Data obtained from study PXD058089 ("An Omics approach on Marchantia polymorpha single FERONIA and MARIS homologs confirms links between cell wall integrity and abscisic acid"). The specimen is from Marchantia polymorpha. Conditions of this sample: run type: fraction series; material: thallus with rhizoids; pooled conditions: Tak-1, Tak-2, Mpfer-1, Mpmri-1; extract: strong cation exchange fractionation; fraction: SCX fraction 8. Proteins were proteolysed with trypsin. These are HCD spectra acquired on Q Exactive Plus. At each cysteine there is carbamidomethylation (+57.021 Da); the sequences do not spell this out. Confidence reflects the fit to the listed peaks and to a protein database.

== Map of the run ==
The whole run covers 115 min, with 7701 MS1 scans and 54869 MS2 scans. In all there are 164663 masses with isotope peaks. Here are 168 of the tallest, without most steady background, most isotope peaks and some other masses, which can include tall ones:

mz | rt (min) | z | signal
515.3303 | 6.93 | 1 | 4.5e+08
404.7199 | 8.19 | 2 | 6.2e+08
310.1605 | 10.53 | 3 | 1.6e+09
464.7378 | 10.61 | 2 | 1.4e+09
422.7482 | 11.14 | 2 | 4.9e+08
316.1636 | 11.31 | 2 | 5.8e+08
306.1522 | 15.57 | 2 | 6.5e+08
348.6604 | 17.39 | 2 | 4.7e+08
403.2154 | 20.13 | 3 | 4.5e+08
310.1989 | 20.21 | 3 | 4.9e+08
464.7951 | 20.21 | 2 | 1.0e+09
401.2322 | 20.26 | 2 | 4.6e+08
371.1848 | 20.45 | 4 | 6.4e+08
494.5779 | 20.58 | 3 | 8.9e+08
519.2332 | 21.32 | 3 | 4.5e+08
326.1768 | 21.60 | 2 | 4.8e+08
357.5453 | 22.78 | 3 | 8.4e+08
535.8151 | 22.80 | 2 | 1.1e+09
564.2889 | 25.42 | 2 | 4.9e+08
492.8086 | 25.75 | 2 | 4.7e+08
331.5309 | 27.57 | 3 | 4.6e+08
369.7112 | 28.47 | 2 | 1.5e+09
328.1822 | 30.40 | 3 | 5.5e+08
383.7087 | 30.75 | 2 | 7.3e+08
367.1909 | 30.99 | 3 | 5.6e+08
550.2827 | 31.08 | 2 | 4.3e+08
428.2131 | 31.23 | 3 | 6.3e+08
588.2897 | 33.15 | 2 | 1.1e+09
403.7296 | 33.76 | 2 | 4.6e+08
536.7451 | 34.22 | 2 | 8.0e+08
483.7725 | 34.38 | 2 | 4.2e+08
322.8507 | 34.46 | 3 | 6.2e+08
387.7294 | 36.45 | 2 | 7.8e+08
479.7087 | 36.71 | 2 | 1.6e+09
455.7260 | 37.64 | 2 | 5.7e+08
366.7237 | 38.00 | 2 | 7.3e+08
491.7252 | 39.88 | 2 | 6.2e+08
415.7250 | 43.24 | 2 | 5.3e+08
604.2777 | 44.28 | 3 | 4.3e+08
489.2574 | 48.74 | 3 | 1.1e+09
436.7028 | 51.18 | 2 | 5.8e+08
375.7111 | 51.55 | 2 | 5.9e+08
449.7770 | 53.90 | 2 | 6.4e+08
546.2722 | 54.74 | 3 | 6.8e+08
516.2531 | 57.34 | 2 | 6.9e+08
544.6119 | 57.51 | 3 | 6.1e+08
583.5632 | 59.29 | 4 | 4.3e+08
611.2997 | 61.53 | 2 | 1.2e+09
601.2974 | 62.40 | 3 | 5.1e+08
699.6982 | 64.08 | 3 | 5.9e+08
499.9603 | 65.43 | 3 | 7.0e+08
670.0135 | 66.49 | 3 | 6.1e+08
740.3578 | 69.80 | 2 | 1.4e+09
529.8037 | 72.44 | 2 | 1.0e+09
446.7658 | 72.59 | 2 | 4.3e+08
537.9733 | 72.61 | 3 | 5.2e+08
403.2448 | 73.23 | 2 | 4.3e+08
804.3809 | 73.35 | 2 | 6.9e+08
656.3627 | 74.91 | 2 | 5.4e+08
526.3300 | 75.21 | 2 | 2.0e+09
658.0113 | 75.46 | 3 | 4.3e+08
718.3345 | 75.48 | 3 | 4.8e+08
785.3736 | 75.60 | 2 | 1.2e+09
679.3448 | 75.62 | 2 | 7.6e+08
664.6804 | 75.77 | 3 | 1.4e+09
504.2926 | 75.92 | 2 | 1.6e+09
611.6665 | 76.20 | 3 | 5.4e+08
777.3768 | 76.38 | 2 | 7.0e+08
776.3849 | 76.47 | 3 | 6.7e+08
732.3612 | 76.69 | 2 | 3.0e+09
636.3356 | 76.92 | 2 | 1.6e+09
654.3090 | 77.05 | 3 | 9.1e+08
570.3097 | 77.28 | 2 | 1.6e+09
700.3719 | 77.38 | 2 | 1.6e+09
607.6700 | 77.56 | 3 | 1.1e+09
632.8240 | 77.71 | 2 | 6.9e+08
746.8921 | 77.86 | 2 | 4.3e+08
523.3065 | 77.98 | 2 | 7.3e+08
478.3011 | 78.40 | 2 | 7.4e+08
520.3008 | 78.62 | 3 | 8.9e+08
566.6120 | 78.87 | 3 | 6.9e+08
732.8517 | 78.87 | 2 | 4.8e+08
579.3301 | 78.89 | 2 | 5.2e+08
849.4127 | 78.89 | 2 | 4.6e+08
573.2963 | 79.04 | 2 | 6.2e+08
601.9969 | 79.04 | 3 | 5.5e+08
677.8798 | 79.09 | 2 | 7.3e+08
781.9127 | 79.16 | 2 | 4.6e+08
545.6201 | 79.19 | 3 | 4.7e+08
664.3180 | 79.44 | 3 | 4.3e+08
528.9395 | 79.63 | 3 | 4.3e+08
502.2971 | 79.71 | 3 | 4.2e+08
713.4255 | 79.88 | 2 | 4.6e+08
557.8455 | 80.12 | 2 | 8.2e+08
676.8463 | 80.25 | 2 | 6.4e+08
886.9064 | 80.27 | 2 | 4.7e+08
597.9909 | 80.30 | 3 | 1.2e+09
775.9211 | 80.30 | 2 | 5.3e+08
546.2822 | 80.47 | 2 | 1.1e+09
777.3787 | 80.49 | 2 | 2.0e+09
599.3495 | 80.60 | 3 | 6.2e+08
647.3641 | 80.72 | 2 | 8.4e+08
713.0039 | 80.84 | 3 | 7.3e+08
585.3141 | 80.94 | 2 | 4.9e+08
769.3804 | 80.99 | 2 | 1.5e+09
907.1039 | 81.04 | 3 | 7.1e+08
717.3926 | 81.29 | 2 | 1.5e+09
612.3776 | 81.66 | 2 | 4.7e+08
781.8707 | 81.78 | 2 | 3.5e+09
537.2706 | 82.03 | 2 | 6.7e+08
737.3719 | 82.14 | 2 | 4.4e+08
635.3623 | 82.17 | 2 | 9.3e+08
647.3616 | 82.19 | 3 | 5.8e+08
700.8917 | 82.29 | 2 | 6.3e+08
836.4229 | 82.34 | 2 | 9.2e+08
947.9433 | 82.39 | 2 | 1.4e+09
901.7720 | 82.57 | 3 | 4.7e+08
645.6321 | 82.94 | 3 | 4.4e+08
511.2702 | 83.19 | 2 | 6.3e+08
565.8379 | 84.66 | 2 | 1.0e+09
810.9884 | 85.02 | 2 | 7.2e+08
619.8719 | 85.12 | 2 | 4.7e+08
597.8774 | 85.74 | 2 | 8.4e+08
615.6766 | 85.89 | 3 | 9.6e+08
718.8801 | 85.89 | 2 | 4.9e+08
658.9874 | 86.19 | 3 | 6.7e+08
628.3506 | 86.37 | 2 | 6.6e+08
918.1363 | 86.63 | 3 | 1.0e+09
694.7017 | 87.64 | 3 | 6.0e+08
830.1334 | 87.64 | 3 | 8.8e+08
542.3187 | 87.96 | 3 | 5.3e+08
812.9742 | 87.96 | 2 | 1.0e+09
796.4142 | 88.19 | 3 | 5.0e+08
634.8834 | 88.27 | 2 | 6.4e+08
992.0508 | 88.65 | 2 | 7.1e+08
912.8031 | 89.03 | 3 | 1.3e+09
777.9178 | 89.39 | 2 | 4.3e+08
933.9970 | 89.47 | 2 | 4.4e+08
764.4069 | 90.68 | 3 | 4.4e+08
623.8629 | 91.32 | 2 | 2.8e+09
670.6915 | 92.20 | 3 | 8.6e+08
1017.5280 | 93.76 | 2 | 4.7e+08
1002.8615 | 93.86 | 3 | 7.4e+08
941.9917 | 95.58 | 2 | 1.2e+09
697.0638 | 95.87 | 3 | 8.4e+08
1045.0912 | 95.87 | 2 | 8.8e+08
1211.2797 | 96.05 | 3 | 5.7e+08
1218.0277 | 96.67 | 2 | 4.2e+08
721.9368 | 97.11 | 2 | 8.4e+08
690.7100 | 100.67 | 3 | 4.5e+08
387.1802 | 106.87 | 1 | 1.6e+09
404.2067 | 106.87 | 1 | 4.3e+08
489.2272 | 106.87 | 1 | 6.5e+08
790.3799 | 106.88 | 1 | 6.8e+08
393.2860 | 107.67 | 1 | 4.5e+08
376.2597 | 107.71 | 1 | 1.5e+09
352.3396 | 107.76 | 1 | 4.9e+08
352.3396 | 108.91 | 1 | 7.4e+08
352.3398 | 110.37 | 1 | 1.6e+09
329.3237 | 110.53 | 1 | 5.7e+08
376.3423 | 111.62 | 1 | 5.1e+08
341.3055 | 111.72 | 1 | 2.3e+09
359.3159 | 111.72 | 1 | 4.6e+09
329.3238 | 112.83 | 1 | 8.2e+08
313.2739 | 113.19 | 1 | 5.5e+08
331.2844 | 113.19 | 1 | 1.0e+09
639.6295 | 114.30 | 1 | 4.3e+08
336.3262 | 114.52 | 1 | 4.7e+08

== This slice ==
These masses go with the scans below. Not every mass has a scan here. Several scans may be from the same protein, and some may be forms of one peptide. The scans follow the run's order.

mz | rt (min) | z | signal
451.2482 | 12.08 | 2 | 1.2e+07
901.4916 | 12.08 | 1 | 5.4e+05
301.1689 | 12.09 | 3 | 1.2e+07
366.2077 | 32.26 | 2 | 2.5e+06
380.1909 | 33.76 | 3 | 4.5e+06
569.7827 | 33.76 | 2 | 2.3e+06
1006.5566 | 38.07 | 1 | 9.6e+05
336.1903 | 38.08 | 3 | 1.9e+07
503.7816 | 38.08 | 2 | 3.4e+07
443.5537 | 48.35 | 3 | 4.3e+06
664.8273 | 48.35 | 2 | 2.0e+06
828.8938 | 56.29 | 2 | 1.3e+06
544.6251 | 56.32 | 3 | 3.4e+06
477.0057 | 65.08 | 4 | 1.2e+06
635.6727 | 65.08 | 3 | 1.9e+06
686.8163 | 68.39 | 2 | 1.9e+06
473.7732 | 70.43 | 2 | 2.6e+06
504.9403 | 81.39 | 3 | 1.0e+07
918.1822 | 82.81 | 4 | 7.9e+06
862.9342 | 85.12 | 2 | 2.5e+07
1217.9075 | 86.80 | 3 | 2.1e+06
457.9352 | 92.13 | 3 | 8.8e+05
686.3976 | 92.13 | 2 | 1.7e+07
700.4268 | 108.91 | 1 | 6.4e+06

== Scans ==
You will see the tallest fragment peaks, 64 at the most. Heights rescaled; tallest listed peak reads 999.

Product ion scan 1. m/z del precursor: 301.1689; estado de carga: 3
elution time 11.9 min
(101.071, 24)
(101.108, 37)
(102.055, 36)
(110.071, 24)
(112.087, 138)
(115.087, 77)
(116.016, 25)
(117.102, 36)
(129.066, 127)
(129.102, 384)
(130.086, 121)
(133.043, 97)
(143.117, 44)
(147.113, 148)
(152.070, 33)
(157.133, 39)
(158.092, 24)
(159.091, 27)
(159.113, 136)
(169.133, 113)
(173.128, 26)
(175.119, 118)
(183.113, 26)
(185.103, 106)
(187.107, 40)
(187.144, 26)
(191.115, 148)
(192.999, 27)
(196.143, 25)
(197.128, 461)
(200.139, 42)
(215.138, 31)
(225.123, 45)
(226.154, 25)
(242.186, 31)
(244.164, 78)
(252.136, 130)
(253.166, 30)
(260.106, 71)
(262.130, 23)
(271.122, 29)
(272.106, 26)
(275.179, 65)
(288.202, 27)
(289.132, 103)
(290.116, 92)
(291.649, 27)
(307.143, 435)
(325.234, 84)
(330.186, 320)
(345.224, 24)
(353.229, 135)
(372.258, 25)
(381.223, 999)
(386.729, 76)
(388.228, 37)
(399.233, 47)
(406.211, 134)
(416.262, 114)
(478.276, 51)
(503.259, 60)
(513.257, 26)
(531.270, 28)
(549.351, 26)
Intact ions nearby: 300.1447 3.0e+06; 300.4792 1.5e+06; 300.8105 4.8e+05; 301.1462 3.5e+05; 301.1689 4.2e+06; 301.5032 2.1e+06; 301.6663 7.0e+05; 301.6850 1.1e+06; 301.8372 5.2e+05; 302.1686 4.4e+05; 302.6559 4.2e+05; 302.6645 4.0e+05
Best hit: EIRPVCK
Confidence in the match: firm, 99%
Protein: RNA helicase (AXG93_1913s1220, A0A176WIH9)
Peak annotations:
y1 147.11
y2 307.14
y3 406.21
y4 503.26
y4++ 252.14
y5++ 330.19
y6++ 386.73
b3 399.23
y1-H2O 129.10
y1-NH3 130.09
y2-H2O 289.13
y2-NH3 290.12
b2-H2O 225.12
b3-H2O 381.22
b3-H2O++ 191.12
b4-H2O 478.28
a1 102.06
a2 215.14
int. PV-CO 169.13
int. PV 197.13
int. VC 260.11
int. RPV 353.23
int. RPVC 513.26
immonium K 101.11
immonium R-NH3 112.09
immonium C(cam) 133.04

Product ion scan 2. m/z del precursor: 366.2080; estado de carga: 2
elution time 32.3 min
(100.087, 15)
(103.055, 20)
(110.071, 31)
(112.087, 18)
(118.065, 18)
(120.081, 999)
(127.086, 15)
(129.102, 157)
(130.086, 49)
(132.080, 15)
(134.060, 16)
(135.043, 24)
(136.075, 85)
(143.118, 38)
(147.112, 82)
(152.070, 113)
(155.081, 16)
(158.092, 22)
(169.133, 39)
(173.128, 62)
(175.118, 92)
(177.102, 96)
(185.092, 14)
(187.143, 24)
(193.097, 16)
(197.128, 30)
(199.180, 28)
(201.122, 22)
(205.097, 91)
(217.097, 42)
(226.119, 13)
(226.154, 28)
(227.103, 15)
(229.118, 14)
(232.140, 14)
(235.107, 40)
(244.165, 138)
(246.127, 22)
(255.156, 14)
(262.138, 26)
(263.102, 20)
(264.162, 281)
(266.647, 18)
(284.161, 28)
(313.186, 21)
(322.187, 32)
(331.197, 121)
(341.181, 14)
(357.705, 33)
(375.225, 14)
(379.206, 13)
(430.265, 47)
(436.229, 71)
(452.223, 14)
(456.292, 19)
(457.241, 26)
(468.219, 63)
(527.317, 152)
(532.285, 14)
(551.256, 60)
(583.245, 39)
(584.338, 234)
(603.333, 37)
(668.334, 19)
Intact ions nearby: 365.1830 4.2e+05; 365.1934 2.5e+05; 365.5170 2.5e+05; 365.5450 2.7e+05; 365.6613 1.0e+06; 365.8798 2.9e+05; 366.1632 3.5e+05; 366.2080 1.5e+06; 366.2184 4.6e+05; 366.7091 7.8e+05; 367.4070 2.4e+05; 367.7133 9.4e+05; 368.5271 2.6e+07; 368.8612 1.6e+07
Best hit: FGPVSPK
Confidence in the match: firm, 99%
Protein: Bet v I/Major latex protein domain-containing protein (AXG93_590s1110, A0A176VUN1)
Peak annotations:
y1 147.11
y2 244.17
y3 331.20
y4 430.27
y5 527.32
y5++ 264.16
y6 584.34
b2 205.10
y1-H2O 129.10
y1-NH3 130.09
y2-H2O 226.15
y3-H2O 313.19
y5-H2O++ 255.16
y6-NH3++ 284.16
a2 177.10
int. GP-CO 127.09
int. GP 155.08
int. PV-CO 169.13
int. SP 185.09
int. PV 197.13
int. GPVS 341.18
immonium F 120.08

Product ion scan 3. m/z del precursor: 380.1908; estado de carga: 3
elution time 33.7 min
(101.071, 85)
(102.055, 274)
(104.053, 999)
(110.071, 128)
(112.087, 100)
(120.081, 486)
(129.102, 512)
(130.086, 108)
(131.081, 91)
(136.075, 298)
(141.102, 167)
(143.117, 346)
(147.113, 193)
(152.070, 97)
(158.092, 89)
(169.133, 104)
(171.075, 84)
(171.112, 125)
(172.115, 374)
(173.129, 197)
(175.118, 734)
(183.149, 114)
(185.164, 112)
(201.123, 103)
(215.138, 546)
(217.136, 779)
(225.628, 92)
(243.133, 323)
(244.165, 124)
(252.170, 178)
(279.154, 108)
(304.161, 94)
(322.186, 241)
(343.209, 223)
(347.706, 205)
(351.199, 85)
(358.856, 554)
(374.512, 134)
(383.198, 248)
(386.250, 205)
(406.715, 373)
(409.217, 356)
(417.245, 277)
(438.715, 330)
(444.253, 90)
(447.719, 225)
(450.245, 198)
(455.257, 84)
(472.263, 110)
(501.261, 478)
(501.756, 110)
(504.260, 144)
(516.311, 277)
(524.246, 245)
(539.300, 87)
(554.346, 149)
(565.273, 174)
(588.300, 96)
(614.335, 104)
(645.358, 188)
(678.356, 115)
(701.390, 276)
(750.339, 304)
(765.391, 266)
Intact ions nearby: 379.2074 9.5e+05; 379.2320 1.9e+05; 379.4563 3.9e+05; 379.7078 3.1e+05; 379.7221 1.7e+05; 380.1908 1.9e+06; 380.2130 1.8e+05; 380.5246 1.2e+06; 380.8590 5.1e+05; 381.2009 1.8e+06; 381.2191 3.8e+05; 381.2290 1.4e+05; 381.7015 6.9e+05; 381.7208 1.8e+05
Best hit: MLESLDM[+15.9949]RK
Confidence in the match: firm, 99%
Protein: RNA helicase (AXG93_1913s1220, A0A176WIH9)
Peak annotations:
y1 147.11
y3 450.25
y3++ 225.63
y4 565.27
y5 678.36
y6 765.39
y6++ 383.20
y7++ 447.72
y8++ 504.26
y1-H2O 129.10
y1-NH3 130.09
y3-CH4SO 386.25
y6-CH4SO 701.39
y6-CH4SO++ 351.20
y7-H2O++ 438.72
y8-CH4SO++ 472.26
a2 217.14
parent-CH4SO+++ 358.86
parent-NH3+++ 374.51
immonium E 102.06
immonium M 104.05
immonium R-NH3 112.09

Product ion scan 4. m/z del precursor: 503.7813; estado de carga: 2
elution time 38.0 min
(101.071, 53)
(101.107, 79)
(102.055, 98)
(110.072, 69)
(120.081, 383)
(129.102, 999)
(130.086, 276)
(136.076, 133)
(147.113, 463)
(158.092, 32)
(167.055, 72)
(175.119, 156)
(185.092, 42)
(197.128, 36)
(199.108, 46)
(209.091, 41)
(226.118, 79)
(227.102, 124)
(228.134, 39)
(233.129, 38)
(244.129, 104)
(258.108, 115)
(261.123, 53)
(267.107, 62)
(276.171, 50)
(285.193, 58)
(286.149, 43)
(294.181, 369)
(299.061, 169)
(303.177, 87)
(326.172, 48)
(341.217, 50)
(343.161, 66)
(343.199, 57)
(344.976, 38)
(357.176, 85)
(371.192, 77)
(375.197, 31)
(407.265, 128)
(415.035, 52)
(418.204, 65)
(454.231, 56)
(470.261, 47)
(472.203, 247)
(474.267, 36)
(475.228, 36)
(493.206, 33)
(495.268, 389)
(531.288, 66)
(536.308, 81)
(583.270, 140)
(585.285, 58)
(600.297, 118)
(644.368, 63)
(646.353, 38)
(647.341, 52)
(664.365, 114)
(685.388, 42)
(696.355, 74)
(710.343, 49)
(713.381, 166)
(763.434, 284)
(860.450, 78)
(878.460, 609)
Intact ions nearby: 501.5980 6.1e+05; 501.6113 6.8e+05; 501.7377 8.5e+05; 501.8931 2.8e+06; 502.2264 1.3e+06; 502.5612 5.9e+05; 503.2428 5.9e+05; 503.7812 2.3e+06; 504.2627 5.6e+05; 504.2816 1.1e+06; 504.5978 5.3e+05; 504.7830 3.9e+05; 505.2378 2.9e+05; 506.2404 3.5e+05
Best hit: KDVQEIFK
Confidence in the match: firm, 99%
Protein: RNA helicase (AXG93_1913s1220, A0A176WIH9)
Peak annotations:
y1 147.11
y2 294.18
y3 407.27
y4 536.31
y5 664.37
y6 763.43
y7 878.46
b2 244.13
b3 343.20
b5 600.30
b6 713.38
b7 860.45
y1-H2O 129.10
y1-NH3 130.09
y2-H2O 276.17
y5-H2O 646.35
y5-NH3 647.34
b2-H2O 226.12
b2-NH3 227.10
b3-NH3 326.17
b4-NH3 454.23
b5-NH3 583.27
b6-NH3 696.36
a1 101.11
a6 685.39
parent-NH3++ 495.27
int. VQ 228.13
int. QE 258.11
int. DVQ 343.16
int. VQE 357.18
int. QEI 371.19
int. VQEI 470.26
int. DVQE 472.20
immonium Q 101.07
immonium E 102.06
immonium F 120.08

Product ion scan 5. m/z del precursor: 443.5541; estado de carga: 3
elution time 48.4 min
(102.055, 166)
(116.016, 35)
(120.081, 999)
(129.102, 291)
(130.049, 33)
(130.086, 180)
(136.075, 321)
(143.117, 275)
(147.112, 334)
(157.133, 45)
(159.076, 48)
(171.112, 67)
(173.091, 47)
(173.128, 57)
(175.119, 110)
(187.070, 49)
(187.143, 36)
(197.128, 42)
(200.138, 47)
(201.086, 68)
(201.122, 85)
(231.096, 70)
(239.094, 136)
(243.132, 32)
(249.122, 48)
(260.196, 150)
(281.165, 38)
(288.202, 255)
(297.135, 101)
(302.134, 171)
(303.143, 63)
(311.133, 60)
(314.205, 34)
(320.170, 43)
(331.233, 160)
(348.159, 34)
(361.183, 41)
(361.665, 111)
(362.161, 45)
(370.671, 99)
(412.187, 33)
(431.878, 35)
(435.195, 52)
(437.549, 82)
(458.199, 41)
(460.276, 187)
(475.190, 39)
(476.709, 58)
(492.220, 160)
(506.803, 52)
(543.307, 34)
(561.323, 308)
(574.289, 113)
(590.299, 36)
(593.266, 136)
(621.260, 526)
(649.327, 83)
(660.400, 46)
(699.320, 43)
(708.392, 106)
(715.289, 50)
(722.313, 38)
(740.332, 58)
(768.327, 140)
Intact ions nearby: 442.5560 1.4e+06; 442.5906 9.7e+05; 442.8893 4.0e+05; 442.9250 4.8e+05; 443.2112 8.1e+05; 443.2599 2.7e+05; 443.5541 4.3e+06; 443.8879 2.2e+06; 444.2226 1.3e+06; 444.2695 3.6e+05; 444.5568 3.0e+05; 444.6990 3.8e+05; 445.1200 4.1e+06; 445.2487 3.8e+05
Best hit: YRDGEFTEALK
Confidence in the match: firm, 99%
Protein: Uncharacterized protein (AXG93_285s1480, A0A176VRK3)
Peak annotations:
y1 147.11
y2 260.20
y3 331.23
y4 460.28
y5 561.32
y5++ 281.17
y6 708.39
b2 320.17
b3 435.20
b4 492.22
b5 621.26
b5++ 311.13
b6 768.33
y1-H2O 129.10
y1-NH3 130.09
y3-NH3 314.21
y5-H2O 543.31
y10-H2O++ 574.29
b2-NH3 303.14
b4-NH3 475.19
a5 593.27
a6 740.33
parent-H2O+++ 437.55
int. GE-CO 159.08
int. EA-CO 173.09
int. GE 187.07
int. EA 201.09
int. TE 231.10
int. FT 249.12
int. TEA 302.13
int. RDGE 458.20
immonium E 102.06
immonium F 120.08
immonium Y 136.08

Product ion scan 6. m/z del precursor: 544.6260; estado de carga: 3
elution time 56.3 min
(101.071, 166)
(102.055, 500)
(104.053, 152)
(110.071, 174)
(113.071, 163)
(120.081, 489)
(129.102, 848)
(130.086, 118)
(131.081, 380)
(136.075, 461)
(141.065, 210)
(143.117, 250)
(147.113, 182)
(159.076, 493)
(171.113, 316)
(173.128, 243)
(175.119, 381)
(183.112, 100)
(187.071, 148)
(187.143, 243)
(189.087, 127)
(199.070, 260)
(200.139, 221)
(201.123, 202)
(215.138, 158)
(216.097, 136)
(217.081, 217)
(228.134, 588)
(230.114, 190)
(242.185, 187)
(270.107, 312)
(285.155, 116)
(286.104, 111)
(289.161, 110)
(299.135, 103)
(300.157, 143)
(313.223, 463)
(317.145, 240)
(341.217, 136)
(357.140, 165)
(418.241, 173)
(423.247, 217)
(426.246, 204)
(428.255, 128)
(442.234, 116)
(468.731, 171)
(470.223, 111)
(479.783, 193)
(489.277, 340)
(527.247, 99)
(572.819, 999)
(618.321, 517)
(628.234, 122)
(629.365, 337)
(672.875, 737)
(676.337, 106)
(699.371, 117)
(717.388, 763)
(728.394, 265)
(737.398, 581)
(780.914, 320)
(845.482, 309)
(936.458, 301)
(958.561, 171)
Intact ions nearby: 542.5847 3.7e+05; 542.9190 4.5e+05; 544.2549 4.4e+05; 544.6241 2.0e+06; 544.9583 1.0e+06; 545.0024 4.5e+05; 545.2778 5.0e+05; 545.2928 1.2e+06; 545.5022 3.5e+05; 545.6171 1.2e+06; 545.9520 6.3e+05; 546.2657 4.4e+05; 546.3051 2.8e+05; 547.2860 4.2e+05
Best hit: ASESIGELKVEAAATR
Confidence in the match: firm, 99%
Protein: Plastid lipid-associated protein/fibrillin conserved domain-containing protein (Mp_1g23400, A0AAF6ATG1)
Peak annotations:
y1 175.12
y4 418.24
y5 489.28
y6 618.32
y7 717.39
y8 845.48
y8++ 423.25
y9 958.56
y9++ 479.78
y11++ 572.82
y12++ 629.37
y13++ 672.88
y14++ 737.40
y15++ 780.91
b2 159.08
y7-H2O 699.37
y14-H2O++ 728.39
b2-H2O 141.07
b3-H2O 270.11
b4-H2O 357.14
b5-H2O 470.22
b6-H2O 527.25
a2 131.08
int. IG-CO 143.12
int. IG 171.11
int. SI-CO 173.13
int. SI-H2O 183.11
int. GE 187.07
int. SE-CO 189.09
int. SE-H2O 199.07
int. SI 201.12
int. SE 217.08
int. LK 242.19
int. IGE 300.16
immonium E 102.06

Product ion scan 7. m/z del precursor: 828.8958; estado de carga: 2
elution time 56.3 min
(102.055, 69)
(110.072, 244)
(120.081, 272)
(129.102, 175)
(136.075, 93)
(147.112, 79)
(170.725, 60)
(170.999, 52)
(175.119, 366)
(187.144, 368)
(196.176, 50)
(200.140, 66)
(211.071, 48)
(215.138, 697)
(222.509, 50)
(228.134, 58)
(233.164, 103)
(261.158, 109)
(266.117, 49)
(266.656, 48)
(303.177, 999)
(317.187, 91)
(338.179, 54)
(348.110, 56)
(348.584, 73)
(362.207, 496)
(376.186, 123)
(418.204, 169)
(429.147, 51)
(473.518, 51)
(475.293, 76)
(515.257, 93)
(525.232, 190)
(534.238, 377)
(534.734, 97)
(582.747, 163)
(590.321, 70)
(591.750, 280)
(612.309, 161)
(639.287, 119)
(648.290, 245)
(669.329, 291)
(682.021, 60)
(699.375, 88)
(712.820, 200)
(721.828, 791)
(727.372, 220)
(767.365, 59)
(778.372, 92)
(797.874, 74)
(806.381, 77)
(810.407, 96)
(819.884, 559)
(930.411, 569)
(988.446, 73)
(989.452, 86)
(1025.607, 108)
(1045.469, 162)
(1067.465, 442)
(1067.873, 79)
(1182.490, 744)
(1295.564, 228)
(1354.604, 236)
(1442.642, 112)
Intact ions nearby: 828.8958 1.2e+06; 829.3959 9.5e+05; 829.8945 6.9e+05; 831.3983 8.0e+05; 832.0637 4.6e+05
Best hit: none found

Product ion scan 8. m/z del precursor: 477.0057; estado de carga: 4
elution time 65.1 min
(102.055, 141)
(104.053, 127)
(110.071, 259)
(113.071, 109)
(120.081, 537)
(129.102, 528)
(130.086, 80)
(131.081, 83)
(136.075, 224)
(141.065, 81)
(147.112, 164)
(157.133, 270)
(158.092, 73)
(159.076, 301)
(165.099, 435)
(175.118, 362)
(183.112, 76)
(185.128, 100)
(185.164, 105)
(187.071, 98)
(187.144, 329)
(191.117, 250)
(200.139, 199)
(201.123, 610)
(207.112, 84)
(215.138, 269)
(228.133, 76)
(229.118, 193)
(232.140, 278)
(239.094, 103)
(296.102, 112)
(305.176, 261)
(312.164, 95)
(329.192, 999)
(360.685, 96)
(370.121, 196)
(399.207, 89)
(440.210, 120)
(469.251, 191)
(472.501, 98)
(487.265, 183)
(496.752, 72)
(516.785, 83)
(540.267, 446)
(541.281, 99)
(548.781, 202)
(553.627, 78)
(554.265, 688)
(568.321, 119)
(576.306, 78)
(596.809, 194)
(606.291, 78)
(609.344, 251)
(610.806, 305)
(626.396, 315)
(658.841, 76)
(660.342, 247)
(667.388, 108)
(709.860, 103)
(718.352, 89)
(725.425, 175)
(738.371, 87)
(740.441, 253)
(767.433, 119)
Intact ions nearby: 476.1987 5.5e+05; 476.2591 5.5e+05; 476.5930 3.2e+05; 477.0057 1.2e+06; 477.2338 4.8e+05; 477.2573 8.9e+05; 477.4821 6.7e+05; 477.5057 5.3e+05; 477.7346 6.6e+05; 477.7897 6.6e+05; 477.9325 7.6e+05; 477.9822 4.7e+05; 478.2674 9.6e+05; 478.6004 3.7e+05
Best hit: DLLKNECPHIVVGTPGR
Confidence in the match: firm, 99%
Protein: RNA helicase (AXG93_1913s1220, A0A176WIH9)
Peak annotations:
y1 175.12
y2 232.14
y3 329.19
y3++ 165.10
y5 487.27
y11++ 596.81
y13++ 718.35
b2 229.12
b9++ 554.27
b10++ 610.81
b11++ 660.34
y1-NH3 158.09
y3-NH3 312.16
y4-NH3++ 207.11
y5-H2O 469.25
y6-H2O 568.32
y7-H2O 667.39
a2 201.12
parent-H2O++++ 472.50
int. GT-CO 131.08
int. GT-H2O 141.07
int. GT 159.08
immonium E 102.06
immonium H 110.07

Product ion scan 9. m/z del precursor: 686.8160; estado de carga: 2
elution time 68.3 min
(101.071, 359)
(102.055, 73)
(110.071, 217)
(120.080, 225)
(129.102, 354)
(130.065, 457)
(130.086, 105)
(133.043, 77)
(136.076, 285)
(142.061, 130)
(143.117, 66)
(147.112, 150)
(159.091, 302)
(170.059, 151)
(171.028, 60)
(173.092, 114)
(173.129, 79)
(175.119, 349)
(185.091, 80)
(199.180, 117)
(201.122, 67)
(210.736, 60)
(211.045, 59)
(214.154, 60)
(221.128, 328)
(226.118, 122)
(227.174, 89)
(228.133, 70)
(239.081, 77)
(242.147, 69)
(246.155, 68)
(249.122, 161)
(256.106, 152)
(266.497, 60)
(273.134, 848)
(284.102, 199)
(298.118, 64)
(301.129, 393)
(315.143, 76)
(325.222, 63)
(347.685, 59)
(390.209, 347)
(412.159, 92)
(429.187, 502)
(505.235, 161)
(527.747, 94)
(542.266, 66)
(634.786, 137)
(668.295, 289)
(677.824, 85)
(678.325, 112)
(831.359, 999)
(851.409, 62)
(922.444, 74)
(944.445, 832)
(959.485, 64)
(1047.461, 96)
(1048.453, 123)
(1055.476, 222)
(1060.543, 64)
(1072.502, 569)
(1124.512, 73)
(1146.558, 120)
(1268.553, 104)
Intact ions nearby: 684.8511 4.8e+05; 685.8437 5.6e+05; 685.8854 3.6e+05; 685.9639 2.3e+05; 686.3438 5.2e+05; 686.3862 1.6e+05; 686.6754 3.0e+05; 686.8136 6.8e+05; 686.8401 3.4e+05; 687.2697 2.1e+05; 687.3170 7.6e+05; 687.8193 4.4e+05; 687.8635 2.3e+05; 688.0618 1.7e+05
Best hit: NWQIYYDNTR
Confidence in the match: firm, 99%
Protein: Plastid lipid-associated protein/fibrillin conserved domain-containing protein (Mp_1g23400, A0AAF6ATG1)
Peak annotations:
y1 175.12
y3 390.21
y4 505.24
y5 668.30
y6 831.36
y7 944.45
y8 1072.50
b2 301.13
b3 429.19
b4 542.27
y8-NH3 1055.48
y8-H2O++ 527.75
b2-NH3 284.10
b3-NH3 412.16
a2 273.13
int. QI-CO 214.15
int. QI 242.15
int. WQ 315.14
immonium Q 101.07
immonium Y 136.08
immonium W 159.09

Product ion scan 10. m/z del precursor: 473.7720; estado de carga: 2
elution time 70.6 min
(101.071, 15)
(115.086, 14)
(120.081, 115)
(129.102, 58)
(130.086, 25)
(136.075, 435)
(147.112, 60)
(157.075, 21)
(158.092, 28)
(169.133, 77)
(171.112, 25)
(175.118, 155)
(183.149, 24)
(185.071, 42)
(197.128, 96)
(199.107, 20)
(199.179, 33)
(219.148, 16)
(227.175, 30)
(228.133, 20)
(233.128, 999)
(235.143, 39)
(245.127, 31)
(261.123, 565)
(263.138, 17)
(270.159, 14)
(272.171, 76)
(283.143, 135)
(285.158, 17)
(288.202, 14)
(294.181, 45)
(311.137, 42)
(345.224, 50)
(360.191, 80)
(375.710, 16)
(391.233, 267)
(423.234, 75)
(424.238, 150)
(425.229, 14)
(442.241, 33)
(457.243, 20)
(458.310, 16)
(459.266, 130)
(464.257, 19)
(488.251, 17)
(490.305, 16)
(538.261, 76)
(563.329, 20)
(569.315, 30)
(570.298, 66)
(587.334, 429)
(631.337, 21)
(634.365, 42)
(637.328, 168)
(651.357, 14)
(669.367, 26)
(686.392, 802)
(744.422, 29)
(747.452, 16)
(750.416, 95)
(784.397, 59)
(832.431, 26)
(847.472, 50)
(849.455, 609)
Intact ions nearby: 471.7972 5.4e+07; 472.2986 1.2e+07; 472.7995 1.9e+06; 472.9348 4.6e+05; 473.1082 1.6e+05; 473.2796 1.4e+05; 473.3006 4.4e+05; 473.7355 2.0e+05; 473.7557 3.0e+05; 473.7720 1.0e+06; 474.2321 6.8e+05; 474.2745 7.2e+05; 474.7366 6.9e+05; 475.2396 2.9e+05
Best hit: VPYPVPFK
Confidence in the match: firm, 99%
Protein: Plastid lipid-associated protein/fibrillin conserved domain-containing protein (Mp_1g23400, A0AAF6ATG1)
Peak annotations:
y1 147.11
y2 294.18
y3 391.23
y4 490.31
y6 750.42
y6++ 375.71
y7 847.47
y7++ 424.24
b2 197.13
b3 360.19
b4 457.24
y1-H2O 129.10
y1-NH3 130.09
a2 169.13
immonium F 120.08
immonium Y 136.08
Likely interfering peptide: YFVDFTR (2+), giving y1 175.12, b2 311.14, y3 423.23, y4 538.26, y5 637.33, y6 784.40

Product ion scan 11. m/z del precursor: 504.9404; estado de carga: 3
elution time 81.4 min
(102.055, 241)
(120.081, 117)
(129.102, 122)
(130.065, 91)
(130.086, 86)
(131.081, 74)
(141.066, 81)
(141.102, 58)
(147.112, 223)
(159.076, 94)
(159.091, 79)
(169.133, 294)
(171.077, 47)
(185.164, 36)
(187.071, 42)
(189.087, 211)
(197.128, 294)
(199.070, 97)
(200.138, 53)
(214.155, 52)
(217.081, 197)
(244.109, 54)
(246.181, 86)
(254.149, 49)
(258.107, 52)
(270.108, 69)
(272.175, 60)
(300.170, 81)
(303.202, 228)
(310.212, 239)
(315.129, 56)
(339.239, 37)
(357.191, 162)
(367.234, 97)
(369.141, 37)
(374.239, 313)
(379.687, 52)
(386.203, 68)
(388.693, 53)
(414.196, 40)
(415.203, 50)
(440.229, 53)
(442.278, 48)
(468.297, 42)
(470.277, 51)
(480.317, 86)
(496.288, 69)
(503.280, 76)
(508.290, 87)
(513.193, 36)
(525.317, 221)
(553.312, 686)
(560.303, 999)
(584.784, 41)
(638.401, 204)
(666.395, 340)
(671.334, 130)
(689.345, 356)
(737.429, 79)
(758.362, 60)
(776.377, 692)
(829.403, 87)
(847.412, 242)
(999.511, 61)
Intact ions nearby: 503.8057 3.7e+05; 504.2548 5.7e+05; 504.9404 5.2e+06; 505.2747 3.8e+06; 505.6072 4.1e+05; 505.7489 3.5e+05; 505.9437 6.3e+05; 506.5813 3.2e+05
Best hit: none found

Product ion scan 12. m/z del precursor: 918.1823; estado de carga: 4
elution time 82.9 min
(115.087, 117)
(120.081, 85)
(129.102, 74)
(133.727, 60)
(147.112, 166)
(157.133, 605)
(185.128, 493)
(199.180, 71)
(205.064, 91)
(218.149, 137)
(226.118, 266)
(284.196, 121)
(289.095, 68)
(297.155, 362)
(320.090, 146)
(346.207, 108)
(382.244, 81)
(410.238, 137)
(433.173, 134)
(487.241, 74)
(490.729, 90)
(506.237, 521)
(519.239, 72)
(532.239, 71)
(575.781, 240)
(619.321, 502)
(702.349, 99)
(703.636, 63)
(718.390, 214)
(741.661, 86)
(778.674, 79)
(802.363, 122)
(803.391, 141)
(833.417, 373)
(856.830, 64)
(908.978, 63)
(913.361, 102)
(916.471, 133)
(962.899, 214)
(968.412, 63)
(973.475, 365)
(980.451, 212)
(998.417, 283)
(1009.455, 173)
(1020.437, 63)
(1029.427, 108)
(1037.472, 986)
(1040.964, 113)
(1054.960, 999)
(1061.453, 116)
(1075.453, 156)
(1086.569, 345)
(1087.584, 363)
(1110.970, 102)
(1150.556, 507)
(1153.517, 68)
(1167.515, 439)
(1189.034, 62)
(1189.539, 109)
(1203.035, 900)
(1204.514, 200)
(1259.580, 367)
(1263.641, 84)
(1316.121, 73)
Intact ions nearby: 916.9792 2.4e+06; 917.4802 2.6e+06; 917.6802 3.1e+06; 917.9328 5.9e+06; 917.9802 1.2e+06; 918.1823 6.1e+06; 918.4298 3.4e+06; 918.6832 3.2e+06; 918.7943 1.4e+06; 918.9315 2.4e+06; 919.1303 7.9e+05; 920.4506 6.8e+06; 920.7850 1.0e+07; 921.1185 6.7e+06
Best hit: AIVDCGFEHPSEVQHECIPQAILGM[+15.9949]DVICQAK picked at isotope +2
Confidence in the match: firm, 99%
Protein: RNA helicase (AXG93_1913s1220, A0A176WIH9)
Peak annotations:
y1 147.11
y2 218.15
y3 346.21
y4 506.24
y5 619.32
y6 718.39
y7 833.42
y8 980.45
y8++ 490.73
y9 1037.47
y9++ 519.24
y10 1150.56
y10++ 575.78
y11 1263.64
b2 185.13
b3 284.20
b17++ 998.42
b18++ 1054.96
b18+++ 703.64
b20++ 1167.52
b20+++ 778.67
b21++ 1203.04
b21+++ 802.36
b22++ 1259.58
b23++ 1316.12
y1-H2O 129.10
y9-CH4SO 973.48
y9-NH3 1020.44
y9-CH4SO++ 487.24
a2 157.13
int. GM[+15.9949] 205.06
int. PQ 226.12
int. CQ 289.10
int. PQA 297.16
int. GM[+15.9949]D 320.09
int. IPQA 410.24
int. LGM[+15.9949]D 433.17
immonium F 120.08

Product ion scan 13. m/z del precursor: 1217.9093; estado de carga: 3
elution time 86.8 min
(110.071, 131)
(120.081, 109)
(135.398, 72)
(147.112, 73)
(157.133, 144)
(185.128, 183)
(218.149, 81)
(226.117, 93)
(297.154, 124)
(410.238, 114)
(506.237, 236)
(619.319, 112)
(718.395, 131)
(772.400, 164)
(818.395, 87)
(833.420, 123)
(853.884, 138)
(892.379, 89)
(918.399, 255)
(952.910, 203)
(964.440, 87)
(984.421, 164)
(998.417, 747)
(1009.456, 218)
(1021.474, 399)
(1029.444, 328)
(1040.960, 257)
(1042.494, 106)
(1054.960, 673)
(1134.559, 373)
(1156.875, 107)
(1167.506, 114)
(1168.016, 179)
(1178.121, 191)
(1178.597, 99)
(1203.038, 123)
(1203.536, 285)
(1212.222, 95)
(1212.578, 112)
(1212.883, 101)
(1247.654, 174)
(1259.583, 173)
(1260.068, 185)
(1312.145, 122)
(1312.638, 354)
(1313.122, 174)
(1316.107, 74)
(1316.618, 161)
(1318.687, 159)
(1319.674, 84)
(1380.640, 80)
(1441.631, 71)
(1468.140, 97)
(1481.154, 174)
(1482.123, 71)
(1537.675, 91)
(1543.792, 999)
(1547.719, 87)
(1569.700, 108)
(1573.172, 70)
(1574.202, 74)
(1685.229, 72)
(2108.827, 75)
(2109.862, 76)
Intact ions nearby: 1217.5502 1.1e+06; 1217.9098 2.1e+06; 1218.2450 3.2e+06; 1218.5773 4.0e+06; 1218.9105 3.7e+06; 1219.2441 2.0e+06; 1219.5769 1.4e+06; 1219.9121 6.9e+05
Best hit: AIVDCGFEHPSEVQHECIPQAILGMDVICQAK
Confidence in the match: firm, 99%
Protein: RNA helicase (AXG93_1913s1220, A0A176WIH9)
Peak annotations:
y1 147.11
y2 218.15
y4 506.24
y5 619.32
y6 718.40
y7 833.42
y8 964.44
y9 1021.47
y10 1134.56
y11 1247.65
y12 1318.69
y14 1543.79
y14++ 772.40
y23++ 1312.15
y24++ 1380.64
b2 185.13
b8 892.38
b9 1029.44
b13 1441.63
b14 1569.70
b15++ 853.88
b16++ 918.40
b17++ 998.42
b18++ 1054.96
b20++ 1167.51
b21++ 1203.04
b22++ 1259.58
b23++ 1316.11
a2 157.13
parent-NH3+++ 1212.22
int. PQ 226.12
int. PQA 297.15
int. IPQA 410.24
immonium H 110.07
immonium F 120.08
b20++ isotope 1168.02
b21++ isotope 1203.54
y23++ isotope 1312.64
b23++ isotope 1316.62

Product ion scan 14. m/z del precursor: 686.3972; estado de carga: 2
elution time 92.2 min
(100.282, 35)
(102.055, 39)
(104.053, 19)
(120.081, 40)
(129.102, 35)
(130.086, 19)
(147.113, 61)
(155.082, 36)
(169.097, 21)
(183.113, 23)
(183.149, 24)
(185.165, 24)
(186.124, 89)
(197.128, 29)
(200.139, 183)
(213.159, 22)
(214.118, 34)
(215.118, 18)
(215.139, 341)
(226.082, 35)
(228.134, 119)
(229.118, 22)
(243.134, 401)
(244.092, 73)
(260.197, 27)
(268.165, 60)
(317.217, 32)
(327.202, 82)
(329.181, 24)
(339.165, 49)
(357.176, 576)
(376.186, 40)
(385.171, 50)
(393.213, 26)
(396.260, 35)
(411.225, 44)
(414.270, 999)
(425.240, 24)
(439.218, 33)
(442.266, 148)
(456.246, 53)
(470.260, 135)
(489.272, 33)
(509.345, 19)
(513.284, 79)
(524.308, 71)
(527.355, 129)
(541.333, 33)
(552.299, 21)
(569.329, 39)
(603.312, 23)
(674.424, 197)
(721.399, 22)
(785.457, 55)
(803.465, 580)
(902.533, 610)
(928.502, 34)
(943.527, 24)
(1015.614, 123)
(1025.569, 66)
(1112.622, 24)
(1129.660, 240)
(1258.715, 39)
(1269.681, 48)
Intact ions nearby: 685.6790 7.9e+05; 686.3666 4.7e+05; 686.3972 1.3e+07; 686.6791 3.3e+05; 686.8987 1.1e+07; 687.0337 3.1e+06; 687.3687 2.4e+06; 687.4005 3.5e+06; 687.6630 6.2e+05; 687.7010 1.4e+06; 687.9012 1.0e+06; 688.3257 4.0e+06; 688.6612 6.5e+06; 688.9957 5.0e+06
Best hit: LENLVEFLPGLK
Confidence in the match: firm, 99%
Protein: Plastid lipid-associated protein/fibrillin conserved domain-containing protein (Mp_1g23400, A0AAF6ATG1)
Peak annotations:
y1 147.11
y2 260.20
y3 317.22
y4 414.27
y5 527.36
y6 674.42
y7 803.47
y8 902.53
y9 1015.61
y10 1129.66
b2 243.13
b3 357.18
b4 470.26
b5 569.33
y1-H2O 129.10
y1-NH3 130.09
y4-H2O 396.26
y7-H2O 785.46
b3-H2O 339.17
b5-NH3 552.30
a2 215.14
a3 329.18
a4 442.27
a5 541.33
int. PG 155.08
int. LV-CO 185.17
int. NL-CO 200.14
int. LV 213.16
int. EN-H2O 226.08
int. NL 228.13
int. VE 229.12
int. EN 244.09
int. LPG 268.17
int. NLV 327.20
int. VEF 376.19
int. ENLV 456.25
int. LVEF 489.27
immonium E 102.06
immonium F 120.08

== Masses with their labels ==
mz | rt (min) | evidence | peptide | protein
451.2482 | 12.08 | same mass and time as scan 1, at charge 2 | EIRPVCK | RNA helicase (A0A176WIH9)
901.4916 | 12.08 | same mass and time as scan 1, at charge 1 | EIRPVCK | RNA helicase (A0A176WIH9)
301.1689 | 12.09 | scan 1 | EIRPVCK | RNA helicase (A0A176WIH9)
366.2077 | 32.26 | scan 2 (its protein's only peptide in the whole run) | FGPVSPK | Bet v I/Major latex protein domain-containing protein (A0A176VUN1) (rests on one peptide)
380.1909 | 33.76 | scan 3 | MLESLDM[+15.9949]RK | RNA helicase (A0A176WIH9)
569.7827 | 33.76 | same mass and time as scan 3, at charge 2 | MLESLDM[+15.9949]RK | RNA helicase (A0A176WIH9)
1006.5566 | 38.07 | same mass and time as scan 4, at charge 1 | KDVQEIFK | RNA helicase (A0A176WIH9)
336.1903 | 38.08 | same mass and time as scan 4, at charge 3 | KDVQEIFK | RNA helicase (A0A176WIH9)
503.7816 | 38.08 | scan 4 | KDVQEIFK | RNA helicase (A0A176WIH9)
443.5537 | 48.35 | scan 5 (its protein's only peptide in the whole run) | YRDGEFTEALK | Uncharacterized protein (A0A176VRK3) (rests on one peptide)
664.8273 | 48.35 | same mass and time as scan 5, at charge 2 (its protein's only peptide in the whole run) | YRDGEFTEALK | Uncharacterized protein (A0A176VRK3) (rests on one peptide)
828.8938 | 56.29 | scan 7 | unknown | -
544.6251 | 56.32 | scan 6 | ASESIGELKVEAAATR | Plastid lipid-associated protein/fibrillin conserved domain-containing protein (A0AAF6ATG1)
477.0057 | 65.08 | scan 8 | DLLKNECPHIVVGTPGR | RNA helicase (A0A176WIH9)
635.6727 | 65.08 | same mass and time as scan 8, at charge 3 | DLLKNECPHIVVGTPGR | RNA helicase (A0A176WIH9)
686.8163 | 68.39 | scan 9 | NWQIYYDNTR | Plastid lipid-associated protein/fibrillin conserved domain-containing protein (A0AAF6ATG1)
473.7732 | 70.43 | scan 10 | VPYPVPFK | Plastid lipid-associated protein/fibrillin conserved domain-containing protein (A0AAF6ATG1)
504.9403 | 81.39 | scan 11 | unknown | -
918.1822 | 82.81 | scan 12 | AIVDCGFEHPSEVQHECIPQAILGM[+15.9949]DVICQAK picked at isotope +2 | RNA helicase (A0A176WIH9)
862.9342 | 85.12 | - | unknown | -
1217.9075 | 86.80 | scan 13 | AIVDCGFEHPSEVQHECIPQAILGMDVICQAK | RNA helicase (A0A176WIH9)
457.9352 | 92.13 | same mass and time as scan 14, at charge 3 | LENLVEFLPGLK | Plastid lipid-associated protein/fibrillin conserved domain-containing protein (A0AAF6ATG1)
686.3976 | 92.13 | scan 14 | LENLVEFLPGLK | Plastid lipid-associated protein/fibrillin conserved domain-containing protein (A0AAF6ATG1)
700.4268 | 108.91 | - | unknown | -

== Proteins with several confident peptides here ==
- Scans 1, 3, 4, 8, 12 and 13: 5 peptides of RNA helicase (AXG93_1913s1220, A0A176WIH9). These scans cover residues 62-93, 162-178, 204-219 and 237-243 of its 429 residues.
- Scans 6, 9, 10 and 14: 4 peptides of Plastid lipid-associated protein/fibrillin conserved domain-containing protein (Mp_1g23400, A0AAF6ATG1). These scans cover residues 184-199, 223-230 and 333-354 of its 421 residues.